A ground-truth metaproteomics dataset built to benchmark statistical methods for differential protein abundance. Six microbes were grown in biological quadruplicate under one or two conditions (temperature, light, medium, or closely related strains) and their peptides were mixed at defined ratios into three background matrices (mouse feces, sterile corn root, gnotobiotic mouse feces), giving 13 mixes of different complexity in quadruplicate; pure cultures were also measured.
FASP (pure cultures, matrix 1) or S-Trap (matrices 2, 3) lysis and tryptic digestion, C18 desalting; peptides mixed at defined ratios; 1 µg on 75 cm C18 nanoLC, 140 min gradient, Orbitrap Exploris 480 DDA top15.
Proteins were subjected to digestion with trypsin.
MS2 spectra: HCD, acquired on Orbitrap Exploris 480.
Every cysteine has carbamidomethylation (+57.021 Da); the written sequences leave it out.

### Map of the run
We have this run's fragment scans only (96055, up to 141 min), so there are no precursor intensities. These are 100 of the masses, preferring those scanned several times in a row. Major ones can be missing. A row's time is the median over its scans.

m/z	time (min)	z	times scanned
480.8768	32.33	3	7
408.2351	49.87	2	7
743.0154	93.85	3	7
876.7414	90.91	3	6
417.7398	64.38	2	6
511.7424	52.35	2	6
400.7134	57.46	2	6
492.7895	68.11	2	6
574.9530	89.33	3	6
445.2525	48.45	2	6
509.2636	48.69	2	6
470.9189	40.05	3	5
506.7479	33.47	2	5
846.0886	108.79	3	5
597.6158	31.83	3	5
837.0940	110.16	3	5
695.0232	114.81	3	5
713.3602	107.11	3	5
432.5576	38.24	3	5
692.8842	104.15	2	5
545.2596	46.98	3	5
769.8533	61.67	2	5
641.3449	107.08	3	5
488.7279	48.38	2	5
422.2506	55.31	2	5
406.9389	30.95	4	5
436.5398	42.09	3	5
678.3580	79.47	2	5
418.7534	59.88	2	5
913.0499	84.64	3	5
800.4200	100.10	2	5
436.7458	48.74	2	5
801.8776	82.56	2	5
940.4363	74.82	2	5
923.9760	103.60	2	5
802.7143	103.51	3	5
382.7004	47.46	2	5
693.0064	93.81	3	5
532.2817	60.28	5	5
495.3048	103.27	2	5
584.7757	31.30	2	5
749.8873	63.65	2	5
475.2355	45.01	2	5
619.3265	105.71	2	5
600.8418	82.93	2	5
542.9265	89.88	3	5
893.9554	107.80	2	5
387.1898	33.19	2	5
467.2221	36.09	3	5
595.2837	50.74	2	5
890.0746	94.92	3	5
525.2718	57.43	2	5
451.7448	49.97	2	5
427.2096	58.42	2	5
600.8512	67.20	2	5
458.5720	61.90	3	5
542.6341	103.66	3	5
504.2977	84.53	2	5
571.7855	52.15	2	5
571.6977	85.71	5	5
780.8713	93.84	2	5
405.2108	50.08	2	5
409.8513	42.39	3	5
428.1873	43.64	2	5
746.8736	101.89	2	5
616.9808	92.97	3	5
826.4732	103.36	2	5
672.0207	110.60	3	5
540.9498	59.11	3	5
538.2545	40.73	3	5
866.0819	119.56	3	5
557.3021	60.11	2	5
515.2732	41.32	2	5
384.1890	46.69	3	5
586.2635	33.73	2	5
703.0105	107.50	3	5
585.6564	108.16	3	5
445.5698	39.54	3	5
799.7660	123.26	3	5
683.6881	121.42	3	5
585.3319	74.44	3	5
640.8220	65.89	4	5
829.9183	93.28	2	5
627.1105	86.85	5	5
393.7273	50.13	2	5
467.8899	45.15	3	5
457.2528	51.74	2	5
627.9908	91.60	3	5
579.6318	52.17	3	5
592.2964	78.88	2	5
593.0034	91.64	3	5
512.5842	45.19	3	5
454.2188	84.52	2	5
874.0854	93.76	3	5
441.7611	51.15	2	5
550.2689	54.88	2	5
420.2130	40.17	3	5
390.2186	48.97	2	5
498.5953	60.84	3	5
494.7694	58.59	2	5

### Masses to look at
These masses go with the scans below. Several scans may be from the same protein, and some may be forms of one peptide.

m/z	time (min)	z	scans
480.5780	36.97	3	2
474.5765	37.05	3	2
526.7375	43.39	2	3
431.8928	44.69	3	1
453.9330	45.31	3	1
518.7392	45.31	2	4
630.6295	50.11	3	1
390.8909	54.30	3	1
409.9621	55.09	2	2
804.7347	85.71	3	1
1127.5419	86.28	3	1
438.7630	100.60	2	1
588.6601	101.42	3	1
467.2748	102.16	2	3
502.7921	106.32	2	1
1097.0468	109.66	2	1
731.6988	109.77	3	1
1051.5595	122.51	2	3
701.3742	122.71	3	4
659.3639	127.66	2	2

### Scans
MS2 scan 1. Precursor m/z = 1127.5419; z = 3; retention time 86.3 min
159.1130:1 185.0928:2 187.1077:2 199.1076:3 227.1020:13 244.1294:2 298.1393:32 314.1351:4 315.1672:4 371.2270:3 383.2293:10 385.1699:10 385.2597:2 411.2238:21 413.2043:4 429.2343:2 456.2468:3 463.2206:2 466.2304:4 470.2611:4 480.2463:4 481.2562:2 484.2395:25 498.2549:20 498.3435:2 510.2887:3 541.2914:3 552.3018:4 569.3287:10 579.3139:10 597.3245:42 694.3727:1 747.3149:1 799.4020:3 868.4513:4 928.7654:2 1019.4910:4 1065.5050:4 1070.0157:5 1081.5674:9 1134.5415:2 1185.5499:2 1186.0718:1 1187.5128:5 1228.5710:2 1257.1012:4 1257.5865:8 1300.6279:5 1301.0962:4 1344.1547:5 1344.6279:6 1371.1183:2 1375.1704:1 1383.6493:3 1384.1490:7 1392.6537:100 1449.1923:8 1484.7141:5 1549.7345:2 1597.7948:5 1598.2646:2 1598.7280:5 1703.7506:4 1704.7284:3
Peptide: VSPEALPSSGSTETPVEDSLNSDGRPAGEELPR
Estimated probability: 90%
Source protein: Uncharacterized protein (pRL100147, Q1M805, Rhizobium johnstonii)
Fragment assignments: a2 159.11 | internal SP 185.09 | b2 187.11 | internal TP 199.11 | internal PE 227.10 | internal PEA 298.14 | internal SPE 314.14 | internal SLN 315.17 | internal SPEA 385.17 | y3 385.26 | internal PEAL 411.22 | b4 413.20 | a5 456.25 | b5-H2O 466.23 | b5 484.24 | y10++ 541.29 | a6 569.33 | b6-H2O 579.31 | b6 597.32 | b7 694.37 | y15++ 799.40 | b9 868.45 | y19++ 1019.49 | y31+++ 1065.51 | y20++ 1070.02 | y10 1081.57 | y21++ 1134.54 | y23++ 1228.57 | b25++ 1257.10 | y27-H2O++ 1383.65 | y27-NH3++ 1384.15 | y27++ 1392.65 | y28++ 1449.19 | y29++ 1484.71 | y15 1597.79

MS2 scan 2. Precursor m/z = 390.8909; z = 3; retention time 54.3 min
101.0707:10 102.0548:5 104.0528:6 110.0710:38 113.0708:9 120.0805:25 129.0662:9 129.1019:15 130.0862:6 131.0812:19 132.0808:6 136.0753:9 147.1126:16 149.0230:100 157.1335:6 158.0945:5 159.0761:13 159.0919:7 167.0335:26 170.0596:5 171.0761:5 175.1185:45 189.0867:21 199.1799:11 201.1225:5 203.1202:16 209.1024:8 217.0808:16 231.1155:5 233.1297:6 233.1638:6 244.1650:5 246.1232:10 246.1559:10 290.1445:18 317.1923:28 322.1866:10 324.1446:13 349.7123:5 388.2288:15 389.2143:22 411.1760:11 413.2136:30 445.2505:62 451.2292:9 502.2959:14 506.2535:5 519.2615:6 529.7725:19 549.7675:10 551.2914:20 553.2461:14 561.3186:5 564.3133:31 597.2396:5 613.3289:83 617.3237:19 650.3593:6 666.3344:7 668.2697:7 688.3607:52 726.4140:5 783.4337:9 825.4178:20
Peptide: IRVEDIGAAAR
Estimated probability: 99%
Source protein: Conserved hypothetical exported protein (RL0325, Q1MMI7, Rhizobium johnstonii)
Fragment assignments: Imm-E 102.05 | y1-NH3 158.09 | y1 175.12 | y2 246.16 | y3 317.19 | y4 388.23 | y5 445.25 | b5 613.33 | b6 726.41 | b7 783.43
Probable second peptide in the scan: ASWHADIVDR, charge 3, m/z 390.53; its peaks: b2 159.08 | y2 290.14 | y3 389.21 | y4 502.30 | b5 553.25 | y5 617.32 | y6 688.36 | y7 825.42

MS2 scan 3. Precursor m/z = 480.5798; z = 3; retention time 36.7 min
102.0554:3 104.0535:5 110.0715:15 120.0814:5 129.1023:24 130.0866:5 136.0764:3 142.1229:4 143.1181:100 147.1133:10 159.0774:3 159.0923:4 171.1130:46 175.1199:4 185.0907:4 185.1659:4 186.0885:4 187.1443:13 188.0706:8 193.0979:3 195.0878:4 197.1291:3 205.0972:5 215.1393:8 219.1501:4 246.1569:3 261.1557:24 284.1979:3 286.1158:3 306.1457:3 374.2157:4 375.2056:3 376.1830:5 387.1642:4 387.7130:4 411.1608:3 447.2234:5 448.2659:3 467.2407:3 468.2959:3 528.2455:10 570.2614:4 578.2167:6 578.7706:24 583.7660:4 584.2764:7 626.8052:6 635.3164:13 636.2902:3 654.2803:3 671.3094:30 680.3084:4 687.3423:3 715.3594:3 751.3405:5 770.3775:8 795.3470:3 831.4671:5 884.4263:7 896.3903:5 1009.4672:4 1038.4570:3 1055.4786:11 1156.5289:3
Peptide: AVLTGNNVSHAN[Deamidated]NK
Estimated probability: 95%
Source protein: Large ribosomal subunit protein bL28 (rpmB, B5ZRX6, Rhizobium leguminosarum)
Fragment assignments: Imm-H 110.07 | y1-H2O 129.10 | y1-NH3 130.09 | a2 143.12 | y1 147.11 | internal TG 159.08 | b2 171.11 | internal LT-CO 187.14 | internal LT-H2O 197.13 | internal LT 215.14 | y2 261.16 | b3 284.20 | internal GNN 286.12 | y3 376.18 | internal TGNN 387.16 | internal SHAN[Deamidated] 411.16 | y4 447.22 | y10++ 528.25 | y11-NH3++ 570.26 | y11++ 578.77 | y5 584.28 | y12-NH3++ 626.81 | y12++ 635.32 | y6-NH3 654.28 | y6 671.31 | y7 770.38 | y8 884.43 | y10-NH3 1038.46 | y10 1055.48 | y11 1156.53

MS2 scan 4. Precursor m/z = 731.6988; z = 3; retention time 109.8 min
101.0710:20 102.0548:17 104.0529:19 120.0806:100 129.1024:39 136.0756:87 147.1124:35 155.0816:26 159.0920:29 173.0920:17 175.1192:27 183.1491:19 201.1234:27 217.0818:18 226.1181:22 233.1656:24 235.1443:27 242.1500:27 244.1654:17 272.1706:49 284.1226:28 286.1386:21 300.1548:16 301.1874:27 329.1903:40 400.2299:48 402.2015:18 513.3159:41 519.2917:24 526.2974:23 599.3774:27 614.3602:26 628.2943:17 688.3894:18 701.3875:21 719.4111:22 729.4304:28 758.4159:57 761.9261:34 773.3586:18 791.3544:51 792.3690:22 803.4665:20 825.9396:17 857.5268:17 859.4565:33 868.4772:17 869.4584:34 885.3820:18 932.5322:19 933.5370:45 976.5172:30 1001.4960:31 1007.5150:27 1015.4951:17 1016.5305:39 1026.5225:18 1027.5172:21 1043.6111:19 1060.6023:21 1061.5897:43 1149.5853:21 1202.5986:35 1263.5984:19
Peptide: IGDPSGTYPIFDATGSTIAPGR
Estimated probability: 99%
Source protein: RES domain-containing protein (pRL90094, Q1M8R3, Rhizobium johnstonii)
Fragment assignments: Imm-F 120.08 | Imm-Y 136.08 | y1 175.12 | internal APG 226.12 | b3 286.14 | y3 329.19 | y4 400.23 | y5 513.32 | y6 614.36 | b7 628.29 | y7 701.39 | y8 758.42 | b8-H2O 773.36 | b8 791.35 | y9 859.46 | b10 1001.50 | y11-H2O 1027.52 | b12 1263.60
Probable second peptide in the scan: GAISENVFFNASVKPLPGFAK, charge 3, m/z 731.73; its peaks: y1 147.11 | b3 242.15 | y5 519.29 | y7 729.43 | y8 857.53

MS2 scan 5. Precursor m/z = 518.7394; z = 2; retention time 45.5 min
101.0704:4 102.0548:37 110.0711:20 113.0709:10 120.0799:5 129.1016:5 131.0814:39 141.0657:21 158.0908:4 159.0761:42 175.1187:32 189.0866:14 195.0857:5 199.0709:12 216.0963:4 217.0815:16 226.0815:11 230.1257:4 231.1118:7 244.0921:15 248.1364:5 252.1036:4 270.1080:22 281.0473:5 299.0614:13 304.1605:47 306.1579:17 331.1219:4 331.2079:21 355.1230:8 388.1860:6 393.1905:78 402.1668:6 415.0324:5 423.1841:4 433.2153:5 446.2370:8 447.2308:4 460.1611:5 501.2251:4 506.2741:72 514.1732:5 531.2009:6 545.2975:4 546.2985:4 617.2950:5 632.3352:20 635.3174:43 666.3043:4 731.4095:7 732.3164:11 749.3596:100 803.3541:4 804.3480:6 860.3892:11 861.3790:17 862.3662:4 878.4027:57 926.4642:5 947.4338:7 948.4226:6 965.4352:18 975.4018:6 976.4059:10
Peptide: ASENELSMR
Estimated probability: 99%
Source protein: a variant or close relative of Large ribosomal subunit protein bL28 (rpmB, B5ZRX6, Rhizobium leguminosarum)
Fragment assignments: Imm-E 102.05 | a2 131.08 | b2-H2O 141.07 | y1-NH3 158.09 | b2 159.08 | y1 175.12 | internal SE-CO 189.09 | internal SE-H2O 199.07 | internal EN-CO 216.10 | internal SE 217.08 | internal EN-H2O 226.08 | internal EN 244.09 | b3-H2O 270.11 | y2 306.16 | internal SEN 331.12 | y3 393.19 | y4 506.27 | b5-NH3 514.17 | b5 531.20 | y5 635.32 | y6 749.36 | y7-H2O 860.39 | y7-NH3 861.38 | b8 862.37 | y7 878.40 | y8 965.44

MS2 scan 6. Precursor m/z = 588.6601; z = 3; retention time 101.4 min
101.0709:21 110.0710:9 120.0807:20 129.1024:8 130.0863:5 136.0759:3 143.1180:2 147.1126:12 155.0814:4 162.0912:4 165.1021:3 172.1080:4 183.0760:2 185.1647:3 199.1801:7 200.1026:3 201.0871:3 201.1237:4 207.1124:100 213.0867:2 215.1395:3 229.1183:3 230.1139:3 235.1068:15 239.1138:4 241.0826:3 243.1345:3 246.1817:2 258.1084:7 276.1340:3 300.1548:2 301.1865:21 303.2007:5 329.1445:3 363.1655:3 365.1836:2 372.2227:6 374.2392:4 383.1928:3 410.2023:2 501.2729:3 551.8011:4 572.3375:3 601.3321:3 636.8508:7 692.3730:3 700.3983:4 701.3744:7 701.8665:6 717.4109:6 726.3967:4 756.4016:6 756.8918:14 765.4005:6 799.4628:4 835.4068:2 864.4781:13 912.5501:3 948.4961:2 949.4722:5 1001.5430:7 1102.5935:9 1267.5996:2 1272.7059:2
Peptide: QALDSVTHLVQSIAPGK
Estimated probability: 99%
Source protein: Conserved hypothetical exported protein (RL0325, Q1MMI7, Rhizobium johnstonii)
Fragment assignments: a1 101.07 | Imm-H 110.07 | y1-H2O 129.10 | y1-NH3 130.09 | y1 147.11 | a2 172.11 | b2-NH3 183.08 | b2 200.10 | internal ALD 300.15 | y3 301.19 | y4 372.22 | b4-H2O 410.20 | y6 572.34 | y7 700.40 | y14++ 726.40 | y8 799.46 | y9 912.55
Probable second peptide in the scan: SFQEAVTHFETLAGVK, charge 3, m/z 588.64; its peaks: b2 235.11 | y2 246.18 | y3 303.20 | b3 363.17 | y4 374.24 | y7 717.41 | y8 864.48 | y9 1001.54 | y10 1102.59

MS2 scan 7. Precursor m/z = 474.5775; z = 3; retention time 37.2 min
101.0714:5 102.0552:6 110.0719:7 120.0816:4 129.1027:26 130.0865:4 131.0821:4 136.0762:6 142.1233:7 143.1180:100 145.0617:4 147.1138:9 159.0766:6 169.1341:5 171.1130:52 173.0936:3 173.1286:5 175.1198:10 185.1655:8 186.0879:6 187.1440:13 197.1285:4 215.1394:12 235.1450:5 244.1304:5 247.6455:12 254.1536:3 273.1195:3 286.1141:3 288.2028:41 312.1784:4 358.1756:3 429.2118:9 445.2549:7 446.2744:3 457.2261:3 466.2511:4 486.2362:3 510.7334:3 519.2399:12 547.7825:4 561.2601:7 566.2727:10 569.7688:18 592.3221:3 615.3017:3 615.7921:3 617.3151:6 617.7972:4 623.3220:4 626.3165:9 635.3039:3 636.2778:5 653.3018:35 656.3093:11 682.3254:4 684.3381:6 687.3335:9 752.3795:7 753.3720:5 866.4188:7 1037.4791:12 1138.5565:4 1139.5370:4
Peptide: AVLTGNNVSHANN[Ammonia-loss]K
Estimated probability: 45%
Also possible: AVLTGNNVSHAN[Ammonia-loss]NK (confidence 25%); another sequence or form (confidence 30%)
Same sequence; the site is what is uncertain.
Source protein: Large ribosomal subunit protein bL28 (rpmB, B5ZRX6, Rhizobium leguminosarum), if the peptide is right
Fragment assignments, taking the likeliest candidate: Imm-H 110.07 | y1-H2O 129.10 | y1-NH3 130.09 | internal TG-CO 131.08 | a2 143.12 | y1 147.11 | internal TG 159.08 | b2 171.11 | internal AN 186.09 | internal LT-CO 187.14 | internal LT-H2O 197.13 | internal LT 215.14 | y2 244.13 | internal TGN 273.12 | internal GNN 286.11 | y3 358.18 | y4 429.21 | y10-NH3++ 510.73 | y10++ 519.24 | y11-NH3++ 561.26 | y5 566.27 | y11++ 569.77 | y12-H2O++ 617.32 | y12-NH3++ 617.80 | y12++ 626.32 | y6-H2O 635.30 | y6-NH3 636.28 | y6 653.30 | y7 752.38 | y8 866.42 | y10 1037.48

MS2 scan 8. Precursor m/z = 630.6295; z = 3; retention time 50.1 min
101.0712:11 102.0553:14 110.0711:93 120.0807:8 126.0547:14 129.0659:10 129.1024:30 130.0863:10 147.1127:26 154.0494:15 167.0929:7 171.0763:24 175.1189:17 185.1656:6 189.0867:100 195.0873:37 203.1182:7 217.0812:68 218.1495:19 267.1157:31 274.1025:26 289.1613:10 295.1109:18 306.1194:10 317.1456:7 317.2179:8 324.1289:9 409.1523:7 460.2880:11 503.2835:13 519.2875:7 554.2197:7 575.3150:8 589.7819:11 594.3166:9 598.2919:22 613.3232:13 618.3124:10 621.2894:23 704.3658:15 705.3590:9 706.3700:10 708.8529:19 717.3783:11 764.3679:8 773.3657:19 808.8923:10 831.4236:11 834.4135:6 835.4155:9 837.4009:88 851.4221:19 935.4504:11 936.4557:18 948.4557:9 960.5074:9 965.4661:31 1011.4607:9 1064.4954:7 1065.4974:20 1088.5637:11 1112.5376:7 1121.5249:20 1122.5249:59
Peptide: SEGAENDVQDKVDGEVAK
Estimated probability: 99%
Source protein: Uncharacterized protein (pRL100147, Q1M805, Rhizobium johnstonii)
Fragment assignments: Imm-Q 101.07 | Imm-E 102.06 | y1-H2O 129.10 | y1-NH3 130.09 | y1 147.11 | a2 189.09 | b2 217.08 | y2 218.15 | b3 274.10 | y3 317.22 | y5 503.28 | y11++ 594.32 | y6 618.31 | y13++ 708.85 | y7 717.38 | y14-H2O++ 764.37 | y14++ 773.37 | y15++ 808.89 | y16++ 837.40 | y9 960.51 | y10 1088.56
Probable second peptide in the scan: HGETEWSLSGR, charge 2, m/z 629.79; its peaks: y1 175.12 | b2 195.09 | b3 324.13 | y5 519.29 | b5 554.22 | y7 834.41 | y9 1064.50 | y10 1121.52

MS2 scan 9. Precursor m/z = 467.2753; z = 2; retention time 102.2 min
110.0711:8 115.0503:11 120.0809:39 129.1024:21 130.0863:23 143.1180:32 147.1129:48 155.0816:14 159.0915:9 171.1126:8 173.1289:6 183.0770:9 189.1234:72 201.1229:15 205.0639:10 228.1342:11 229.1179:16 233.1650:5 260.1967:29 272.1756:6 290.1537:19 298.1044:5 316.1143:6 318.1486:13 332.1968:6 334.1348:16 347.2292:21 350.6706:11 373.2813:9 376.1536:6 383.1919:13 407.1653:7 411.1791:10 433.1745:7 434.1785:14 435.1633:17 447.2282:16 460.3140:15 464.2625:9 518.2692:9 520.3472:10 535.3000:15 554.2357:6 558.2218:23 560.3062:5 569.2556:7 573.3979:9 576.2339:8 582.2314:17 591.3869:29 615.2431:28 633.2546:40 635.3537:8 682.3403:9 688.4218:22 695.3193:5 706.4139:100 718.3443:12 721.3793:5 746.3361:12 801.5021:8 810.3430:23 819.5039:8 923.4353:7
Peptide: GGLDAFLLK
Estimated probability: 99%
Source protein: Large ribosomal subunit protein bL28 (rpmB, B5ZRX6, Rhizobium leguminosarum)
Fragment assignments: b2 115.05 | Imm-F 120.08 | y1-H2O 129.10 | y1-NH3 130.09 | y1 147.11 | b3 228.13 | y2 260.20 | internal AFL 332.20 | y3 373.28 | y4 520.35 | y5 591.39 | y6 706.41 | y7 819.50
Probable second peptide in the scan: EADIM[Oxidation]GIIG, charge 2, m/z 467.73; its peaks: y2 189.12 | b3 316.11 | b5 576.23 | b6 633.25 | b7 746.34

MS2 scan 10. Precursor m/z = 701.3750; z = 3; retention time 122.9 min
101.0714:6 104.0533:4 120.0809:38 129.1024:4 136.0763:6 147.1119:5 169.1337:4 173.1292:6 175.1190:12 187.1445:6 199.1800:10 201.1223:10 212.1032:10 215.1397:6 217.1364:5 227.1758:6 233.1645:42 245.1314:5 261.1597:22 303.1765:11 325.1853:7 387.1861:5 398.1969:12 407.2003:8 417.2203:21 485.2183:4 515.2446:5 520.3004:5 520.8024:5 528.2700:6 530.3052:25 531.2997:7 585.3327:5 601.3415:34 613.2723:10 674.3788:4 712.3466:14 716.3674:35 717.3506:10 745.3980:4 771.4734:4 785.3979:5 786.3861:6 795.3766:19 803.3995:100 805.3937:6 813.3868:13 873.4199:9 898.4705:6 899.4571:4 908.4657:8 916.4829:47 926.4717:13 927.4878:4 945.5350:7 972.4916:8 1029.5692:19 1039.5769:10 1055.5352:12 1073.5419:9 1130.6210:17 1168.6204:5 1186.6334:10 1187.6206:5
Peptide: FLPNLCQVTLISDALNQR
Estimated probability: 99%
Source protein: Large ribosomal subunit protein bL28 (rpmB, B5ZRX6, Rhizobium leguminosarum)
Fragment assignments: Imm-Q 101.07 | Imm-F 120.08 | internal VT-CO 173.13 | y1 175.12 | internal TL-CO 187.14 | internal LI-CO 199.18 | internal VT 201.12 | internal PN 212.10 | internal TL 215.14 | internal LI 227.18 | a2 233.16 | b2 261.16 | y2 303.18 | internal LPN 325.19 | internal ISDA 387.19 | y3 417.22 | internal PNLC 485.22 | y4 530.31 | b5 585.33 | y5 601.34 | internal PNLCQ 613.27 | internal PNLCQV 712.35 | y6 716.37 | y7-H2O 785.40 | y7 803.40 | b7 873.42 | y8-H2O 898.47 | y8-NH3 899.46 | y8 916.48 | b8 972.49 | y9 1029.57 | b9-H2O 1055.54 | b9 1073.54 | y10 1130.62 | b10-H2O 1168.62 | b10 1186.63

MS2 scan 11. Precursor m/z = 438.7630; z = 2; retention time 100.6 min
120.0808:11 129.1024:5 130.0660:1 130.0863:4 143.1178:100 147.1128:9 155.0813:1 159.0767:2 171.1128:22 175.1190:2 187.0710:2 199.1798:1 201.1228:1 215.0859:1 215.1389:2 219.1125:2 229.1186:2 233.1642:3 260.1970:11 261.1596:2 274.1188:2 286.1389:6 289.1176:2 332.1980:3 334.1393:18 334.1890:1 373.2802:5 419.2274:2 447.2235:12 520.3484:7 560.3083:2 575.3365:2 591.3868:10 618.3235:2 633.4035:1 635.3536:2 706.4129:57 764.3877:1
Relative to scan 9, this peptide measures about 57.02 Da lighter. Shared peaks include that scan's y1, y2, y3, y4, y5 and y6. Shifted by that mass: scan 9's b3 to 171.11 (b2 here).
Peptide: GLDAFLLK
Estimated probability: 99%
Source protein: Large ribosomal subunit protein bL28 (rpmB, B5ZRX6, Rhizobium leguminosarum)
Fragment assignments: Imm-F 120.08 | y1-H2O 129.10 | y1-NH3 130.09 | a2 143.12 | y1 147.11 | internal DA-CO 159.08 | b2 171.11 | internal DA 187.07 | internal LD-CO 201.12 | internal AF 219.11 | internal LD 229.12 | internal FL-CO 233.16 | y2 260.20 | internal FL 261.16 | b3 286.14 | internal AFL 332.20 | internal DAF 334.14 | y3 373.28 | internal LDAF 447.22 | y4 520.35 | y5 591.39 | y6 706.41

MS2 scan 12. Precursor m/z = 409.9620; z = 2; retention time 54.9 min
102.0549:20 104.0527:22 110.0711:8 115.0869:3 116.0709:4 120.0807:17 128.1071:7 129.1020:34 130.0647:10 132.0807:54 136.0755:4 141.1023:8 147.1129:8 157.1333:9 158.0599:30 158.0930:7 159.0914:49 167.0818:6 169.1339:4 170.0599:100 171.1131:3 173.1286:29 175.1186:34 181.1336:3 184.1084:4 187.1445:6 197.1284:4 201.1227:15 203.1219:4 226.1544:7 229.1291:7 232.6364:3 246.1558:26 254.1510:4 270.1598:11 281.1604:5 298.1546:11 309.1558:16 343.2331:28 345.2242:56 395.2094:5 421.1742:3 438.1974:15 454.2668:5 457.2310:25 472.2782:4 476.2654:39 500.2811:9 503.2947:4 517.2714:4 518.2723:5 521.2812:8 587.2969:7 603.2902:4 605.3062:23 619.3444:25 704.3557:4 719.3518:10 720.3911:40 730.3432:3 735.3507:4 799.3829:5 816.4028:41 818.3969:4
Peptide: no reliable match
Seems to contain ions of: WKPPNEMVAR, charge 3, m/z 409.88; its peaks: y1 175.12 | y2 246.16 | y3 345.22 | y4 476.27 | y5 605.31 | y6 719.35 | y7 816.40

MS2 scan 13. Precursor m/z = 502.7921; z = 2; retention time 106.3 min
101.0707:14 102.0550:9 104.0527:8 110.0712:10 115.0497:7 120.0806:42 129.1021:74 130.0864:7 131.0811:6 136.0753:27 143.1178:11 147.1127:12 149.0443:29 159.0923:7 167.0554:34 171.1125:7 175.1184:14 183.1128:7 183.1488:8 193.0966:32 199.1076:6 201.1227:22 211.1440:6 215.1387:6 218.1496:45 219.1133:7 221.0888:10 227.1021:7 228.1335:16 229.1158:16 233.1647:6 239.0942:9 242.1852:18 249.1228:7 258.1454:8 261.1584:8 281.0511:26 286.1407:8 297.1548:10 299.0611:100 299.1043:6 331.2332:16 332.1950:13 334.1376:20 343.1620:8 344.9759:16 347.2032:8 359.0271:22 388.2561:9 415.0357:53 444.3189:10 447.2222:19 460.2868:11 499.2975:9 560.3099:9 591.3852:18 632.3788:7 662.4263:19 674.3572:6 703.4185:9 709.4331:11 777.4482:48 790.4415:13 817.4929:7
Compared with scan 9, the neutral mass is about 71.03 Da heavier. Shared peaks include that scan's b2 and b3. Moved by the same mass: scan 9's y1 to 218.15 (y2 here), y2 to 331.23 (y3 here), y3 to 444.32 (y4 here), y4 to 591.39 (y5 here), y5 to 662.43 (y6 here).
Peptide: GGLDAFLLKA
Estimated probability: 99%
Source protein: Large ribosomal subunit protein bL28 (rpmB, B5ZRX6, Rhizobium leguminosarum)
Fragment assignments: b2 115.05 | Imm-F 120.08 | y2-NH3 201.12 | y2 218.15 | b3 228.13 | internal GLD 286.14 | y3 331.23 | internal AFL 332.20 | internal DAF 334.14 | b4 343.16 | y4 444.32 | internal LDAF 447.22 | y5 591.39 | y6 662.43 | b7 674.36 | y7 777.45

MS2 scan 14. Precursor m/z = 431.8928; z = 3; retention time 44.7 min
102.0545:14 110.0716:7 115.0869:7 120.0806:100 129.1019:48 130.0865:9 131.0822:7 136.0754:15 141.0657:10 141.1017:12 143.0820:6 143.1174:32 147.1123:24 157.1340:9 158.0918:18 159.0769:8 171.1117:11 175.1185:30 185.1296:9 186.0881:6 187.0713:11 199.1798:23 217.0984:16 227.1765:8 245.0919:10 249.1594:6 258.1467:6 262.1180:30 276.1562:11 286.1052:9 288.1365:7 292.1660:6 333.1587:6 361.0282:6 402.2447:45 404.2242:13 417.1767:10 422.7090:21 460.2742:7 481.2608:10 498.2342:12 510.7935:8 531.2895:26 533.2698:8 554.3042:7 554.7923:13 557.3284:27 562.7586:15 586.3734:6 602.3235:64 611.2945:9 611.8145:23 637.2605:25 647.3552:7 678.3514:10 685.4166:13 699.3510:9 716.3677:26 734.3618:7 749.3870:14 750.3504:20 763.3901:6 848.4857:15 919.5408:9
Peptide: NAFSNLDKGTAR
Estimated probability: 50%
Also possible: another sequence or form (confidence 50%)
Source protein: Conserved hypothetical exported protein (RL0325, Q1MMI7, Rhizobium johnstonii), if the peptide is right
Fragment assignments: Imm-F 120.08 | a2 158.09 | y1 175.12 | b2 186.09 | y5-NH3++ 258.15 | b3 333.16 | y4 404.22 | y9++ 481.26 | y10++ 554.79 | y6 647.36

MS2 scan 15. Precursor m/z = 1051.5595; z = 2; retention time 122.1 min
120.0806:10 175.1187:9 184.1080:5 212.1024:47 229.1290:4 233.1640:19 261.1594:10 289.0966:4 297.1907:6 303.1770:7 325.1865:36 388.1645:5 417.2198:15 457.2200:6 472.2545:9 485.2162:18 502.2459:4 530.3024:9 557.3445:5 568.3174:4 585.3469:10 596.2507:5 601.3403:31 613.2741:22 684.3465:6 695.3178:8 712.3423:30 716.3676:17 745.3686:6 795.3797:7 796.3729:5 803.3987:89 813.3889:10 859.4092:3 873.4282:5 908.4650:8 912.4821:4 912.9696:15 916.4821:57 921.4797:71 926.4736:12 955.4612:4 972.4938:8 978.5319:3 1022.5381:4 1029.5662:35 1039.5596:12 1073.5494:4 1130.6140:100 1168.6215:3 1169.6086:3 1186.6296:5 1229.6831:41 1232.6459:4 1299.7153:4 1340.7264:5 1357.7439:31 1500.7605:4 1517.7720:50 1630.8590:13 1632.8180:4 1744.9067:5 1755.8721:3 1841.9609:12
The same neutral mass as scan 10, at another charge. The peaks in common include scan 10's y3, y4, y5, y6, y7, y8, y9 and y10.
Peptide: FLPNLCQVTLISDALNQR
Estimated probability: 99%
Source protein: Large ribosomal subunit protein bL28 (rpmB, B5ZRX6, Rhizobium leguminosarum)
Fragment assignments: Imm-F 120.08 | y1 175.12 | internal PN-CO 184.11 | internal PN 212.10 | a2 233.16 | b2 261.16 | internal CQ 289.10 | y2 303.18 | internal LPN 325.19 | internal NLC 388.16 | y3 417.22 | b4 472.25 | internal PNLC 485.22 | y4 530.30 | b5-NH3 568.32 | y5 601.34 | internal PNLCQ 613.27 | internal PNLCQV 712.34 | y6 716.37 | b6 745.37 | y7 803.40 | b7 873.43 | y16-H2O++ 912.48 | y16-NH3++ 912.97 | y8 916.48 | y16++ 921.48 | b8-NH3 955.46 | b8 972.49 | y9 1029.57 | b9 1073.55 | y10 1130.61 | b10-H2O 1168.62 | b10-NH3 1169.61 | b10 1186.63 | y11 1229.68 | b11 1299.72 | y12-NH3 1340.73 | y12 1357.74 | y13 1517.77 | y14 1630.86 | y15 1744.91 | y16 1841.96

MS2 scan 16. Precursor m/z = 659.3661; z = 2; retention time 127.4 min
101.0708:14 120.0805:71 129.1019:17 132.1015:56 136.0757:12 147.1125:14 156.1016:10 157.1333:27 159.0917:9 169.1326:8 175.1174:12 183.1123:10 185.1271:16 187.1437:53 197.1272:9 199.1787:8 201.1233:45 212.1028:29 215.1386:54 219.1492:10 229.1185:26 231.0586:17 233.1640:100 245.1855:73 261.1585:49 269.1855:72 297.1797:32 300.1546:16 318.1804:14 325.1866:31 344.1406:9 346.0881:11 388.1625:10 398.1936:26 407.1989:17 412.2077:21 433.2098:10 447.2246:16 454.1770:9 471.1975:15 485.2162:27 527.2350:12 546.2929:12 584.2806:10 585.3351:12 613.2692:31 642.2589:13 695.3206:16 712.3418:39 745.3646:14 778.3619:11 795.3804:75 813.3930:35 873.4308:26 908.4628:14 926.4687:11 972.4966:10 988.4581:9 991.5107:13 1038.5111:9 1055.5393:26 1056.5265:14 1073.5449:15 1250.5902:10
Relative to scan 10, the neutral mass is about 784.39 Da lighter. The peaks in common include scan 10's b2, b5, b7, b8 and b9. Shifted by that mass: that scan's y8 to 132.10 (y1 here), y9 to 245.19 (y2 here).
Peptide: FLPNLCQVTLI
Estimated probability: 99%
Source protein: Large ribosomal subunit protein bL28 (rpmB, B5ZRX6, Rhizobium leguminosarum)
Fragment assignments: Imm-Q 101.07 | Imm-F 120.08 | y1 132.10 | a2 233.16 | y2 245.19 | b2 261.16 | internal LPN 325.19 | internal NLC 388.16 | internal PNLC 485.22 | b5 585.34 | internal PNLCQV 712.34 | b6 745.36 | b7 873.43 | b8 972.50 | b9-H2O 1055.54 | b9-NH3 1056.53 | b9 1073.54

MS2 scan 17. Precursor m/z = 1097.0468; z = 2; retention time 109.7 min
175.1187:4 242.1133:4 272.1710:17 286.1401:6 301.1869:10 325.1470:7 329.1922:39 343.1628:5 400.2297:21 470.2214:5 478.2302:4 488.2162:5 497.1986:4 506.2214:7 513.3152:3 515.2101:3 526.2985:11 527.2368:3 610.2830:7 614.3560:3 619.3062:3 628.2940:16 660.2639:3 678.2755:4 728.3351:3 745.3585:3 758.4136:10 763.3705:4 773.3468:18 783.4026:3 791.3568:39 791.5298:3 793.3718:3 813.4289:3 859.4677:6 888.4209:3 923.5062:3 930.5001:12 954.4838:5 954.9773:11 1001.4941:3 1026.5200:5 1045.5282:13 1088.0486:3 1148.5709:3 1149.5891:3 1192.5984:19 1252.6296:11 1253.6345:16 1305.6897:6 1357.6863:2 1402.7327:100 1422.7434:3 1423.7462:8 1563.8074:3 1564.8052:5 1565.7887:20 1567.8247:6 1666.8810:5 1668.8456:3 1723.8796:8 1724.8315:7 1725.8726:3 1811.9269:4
Same neutral mass as scan 4, in a different charge state and at about the same time. Shared peaks include that scan's b10, y1, y3, y4, y5, y6, y8 and y9.
Peptide: IGDPSGTYPIFDATGSTIAPGR
Estimated probability: 99%
Source protein: RES domain-containing protein (pRL90094, Q1M8R3, Rhizobium johnstonii)
Fragment assignments: y1 175.12 | internal PSG 242.11 | b3 286.14 | y3 329.19 | internal PSGT 343.16 | y4 400.23 | b5 470.22 | internal PSGTY 506.22 | y5 513.32 | b7-H2O 610.28 | y6 614.36 | b7 628.29 | y8 758.41 | b8-H2O 773.35 | y15++ 783.40 | b8 791.36 | y9 859.47 | b9 888.42 | y10 930.50 | y19++ 954.48 | y19++ isotope 954.98 | b10 1001.49 | y11 1045.53 | p-H2O++ 1088.05 | b11 1148.57 | y12 1192.60 | y13 1305.69 | y14 1402.73 | y15 1565.79 | y17 1723.88

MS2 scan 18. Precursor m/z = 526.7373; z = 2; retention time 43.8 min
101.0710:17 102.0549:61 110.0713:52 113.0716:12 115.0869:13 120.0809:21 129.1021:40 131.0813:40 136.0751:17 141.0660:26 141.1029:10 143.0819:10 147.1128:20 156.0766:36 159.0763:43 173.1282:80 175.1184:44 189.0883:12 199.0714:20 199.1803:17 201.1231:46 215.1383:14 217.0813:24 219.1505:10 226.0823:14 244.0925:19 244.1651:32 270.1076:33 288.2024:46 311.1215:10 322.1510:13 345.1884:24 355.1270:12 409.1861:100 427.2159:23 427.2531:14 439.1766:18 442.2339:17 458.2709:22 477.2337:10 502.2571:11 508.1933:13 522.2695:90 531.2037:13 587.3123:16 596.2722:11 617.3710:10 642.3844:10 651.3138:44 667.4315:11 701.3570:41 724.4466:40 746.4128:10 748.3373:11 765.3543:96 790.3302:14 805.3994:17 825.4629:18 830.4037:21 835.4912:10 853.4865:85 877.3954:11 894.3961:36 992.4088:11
Relative to scan 5, the neutral mass is about 16.00 Da heavier. Shared peaks include scan 5's b2, b5 and y1. Moved by the same mass: scan 5's y2 to 322.15, y3 to 409.19, y4 to 522.27, y5 to 651.31, y6 to 765.35.
Peptide: ASENELSM[Oxidation]R
Estimated probability: 99%
Source protein: a variant or close relative of Large ribosomal subunit protein bL28 (rpmB, B5ZRX6, Rhizobium leguminosarum)
Fragment assignments: Imm-E 102.05 | a2 131.08 | b2-H2O 141.07 | b2 159.08 | y1 175.12 | b3-H2O 270.11 | y2 322.15 | y3-CH4SO 345.19 | y3 409.19 | y4-CH4SO 458.27 | y4 522.27 | b5 531.20 | y5-CH4SO 587.31 | y5 651.31 | y6-CH4SO 701.36 | y6 765.35 | y7-CH4SO 830.40 | y7 894.40

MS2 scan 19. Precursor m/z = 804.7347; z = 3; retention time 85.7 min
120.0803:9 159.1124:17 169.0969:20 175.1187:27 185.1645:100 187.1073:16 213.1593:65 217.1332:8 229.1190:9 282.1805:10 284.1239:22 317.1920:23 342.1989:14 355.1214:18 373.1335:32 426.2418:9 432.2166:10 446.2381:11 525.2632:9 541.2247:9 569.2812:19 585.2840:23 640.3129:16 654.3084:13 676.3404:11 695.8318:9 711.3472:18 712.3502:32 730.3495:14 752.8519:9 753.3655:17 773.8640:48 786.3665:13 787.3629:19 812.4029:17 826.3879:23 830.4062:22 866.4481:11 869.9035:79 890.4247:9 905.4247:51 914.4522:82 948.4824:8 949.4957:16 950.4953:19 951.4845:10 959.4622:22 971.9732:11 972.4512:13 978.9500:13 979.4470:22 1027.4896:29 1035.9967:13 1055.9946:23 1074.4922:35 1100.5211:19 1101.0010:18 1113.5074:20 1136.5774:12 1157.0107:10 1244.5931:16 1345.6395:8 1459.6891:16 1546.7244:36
Peptide: IVEGADPAISGGTGIDFTAAHDAAR
Estimated probability: 99%
Source protein: Uncharacterized protein (pRL100147, Q1M805, Rhizobium johnstonii)
Fragment assignments: Imm-F 120.08 | internal PA 169.10 | y1 175.12 | a2 185.16 | b2 213.16 | internal VE 229.12 | internal PAI 282.18 | internal ADP 284.12 | y3 317.19 | b3 342.20 | internal EGAD 373.13 | y4 432.22 | y5 569.28 | b6 585.28 | y6 640.31 | y7 711.35 | y15++ 730.35 | b8 753.37 | y16++ 773.86 | y8 812.40 | y17++ 830.41 | b9 866.45 | y19++ 914.45 | y9 959.46 | y20++ 971.97 | y22-NH3++ 1027.49 | y22++ 1036.00 | y10 1074.49 | y23++ 1100.52 | y12 1244.59 | y13 1345.64 | y15 1459.69 | y16 1546.72

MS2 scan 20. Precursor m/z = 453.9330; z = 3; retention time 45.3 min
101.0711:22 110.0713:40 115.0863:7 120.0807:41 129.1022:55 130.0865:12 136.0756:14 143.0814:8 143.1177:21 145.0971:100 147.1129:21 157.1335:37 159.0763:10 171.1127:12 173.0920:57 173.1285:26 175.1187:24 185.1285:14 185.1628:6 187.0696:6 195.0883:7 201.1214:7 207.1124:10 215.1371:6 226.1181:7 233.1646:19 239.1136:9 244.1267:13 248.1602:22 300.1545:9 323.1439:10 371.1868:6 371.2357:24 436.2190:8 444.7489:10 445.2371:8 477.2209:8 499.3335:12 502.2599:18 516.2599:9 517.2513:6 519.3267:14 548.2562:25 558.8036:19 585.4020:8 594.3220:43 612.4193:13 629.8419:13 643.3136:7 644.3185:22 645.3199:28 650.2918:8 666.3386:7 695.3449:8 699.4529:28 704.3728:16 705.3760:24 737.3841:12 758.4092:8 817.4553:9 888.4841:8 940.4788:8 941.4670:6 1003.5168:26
Peptide: HGQPGAISLKPVR
Estimated probability: 99%
Source protein: Uncharacterized protein (pRL100147, Q1M805, Rhizobium johnstonii)
Fragment assignments: Imm-Q 101.07 | Imm-H 110.07 | y1 175.12 | b2 195.09 | internal PGA 226.12 | b5++ 239.11 | b3 323.14 | y3 371.24 | b5 477.22 | y4 499.33 | y10++ 519.33 | b6 548.26 | y5 612.42 | b7-NH3 644.32 | y6 699.45
Probable second peptide in the scan: TAAIDAINRGETK, charge 3, m/z 453.91; its peaks: y1 147.11 | b2 173.09 | b3 244.13 | y2 248.16 | y6 704.37 | y7 817.46 | y8 888.48 | y9 1003.52

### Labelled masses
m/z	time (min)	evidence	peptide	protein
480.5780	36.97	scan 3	AVLTGNNVSHAN[Deamidated]NK	rpmB
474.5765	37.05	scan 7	AVLTGNNVSHANN[Ammonia-loss]K (only a guess)	rpmB, if the peptide is right
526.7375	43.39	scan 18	ASENELSM[Oxidation]R	a variant or close relative of rpmB
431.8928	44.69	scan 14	NAFSNLDKGTAR (only a guess)	Conserved hypothetical exported protein (Q1MMI7), if the peptide is right
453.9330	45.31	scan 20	HGQPGAISLKPVR	Uncharacterized protein (Q1M805)
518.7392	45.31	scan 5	ASENELSMR	a variant or close relative of rpmB
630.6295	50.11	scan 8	SEGAENDVQDKVDGEVAK	Uncharacterized protein (Q1M805)
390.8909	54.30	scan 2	IRVEDIGAAAR	Conserved hypothetical exported protein (Q1MMI7)
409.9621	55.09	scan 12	unknown	-
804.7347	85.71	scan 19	IVEGADPAISGGTGIDFTAAHDAAR	Uncharacterized protein (Q1M805)
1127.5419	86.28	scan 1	VSPEALPSSGSTETPVEDSLNSDGRPAGEELPR	Uncharacterized protein (Q1M805)
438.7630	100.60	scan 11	GLDAFLLK	rpmB
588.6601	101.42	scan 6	QALDSVTHLVQSIAPGK	Conserved hypothetical exported protein (Q1MMI7)
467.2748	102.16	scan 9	GGLDAFLLK	rpmB
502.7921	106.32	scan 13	GGLDAFLLKA	rpmB
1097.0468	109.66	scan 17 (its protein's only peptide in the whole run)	IGDPSGTYPIFDATGSTIAPGR	RES domain-containing protein (Q1M8R3) (rests on one peptide)
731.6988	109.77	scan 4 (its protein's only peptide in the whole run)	IGDPSGTYPIFDATGSTIAPGR	RES domain-containing protein (Q1M8R3) (rests on one peptide)
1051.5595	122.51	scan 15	FLPNLCQVTLISDALNQR	rpmB
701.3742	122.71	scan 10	FLPNLCQVTLISDALNQR	rpmB
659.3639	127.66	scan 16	FLPNLCQVTLI	rpmB

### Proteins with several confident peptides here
- Scans 1, 8, 19 and 20: 4 peptides of Uncharacterized protein (pRL100147, Q1M805, Rhizobium johnstonii). These scans cover residues 28-116 of its 184 residues.
- Scans 2 and 6: 2 peptides of Conserved hypothetical exported protein (RL0325, Q1MMI7, Rhizobium johnstonii). These scans cover residues 60-76 and 186-196 of its 289 residues. Scan 14 may belong here too.
- Scans 3, 5, 9, 10, 11, 13, 15, 16 and 18: 7 peptides of Large ribosomal subunit protein bL28 (rpmB, B5ZRX6, Rhizobium leguminosarum) or of its close relatives. Scan 7 may belong here too.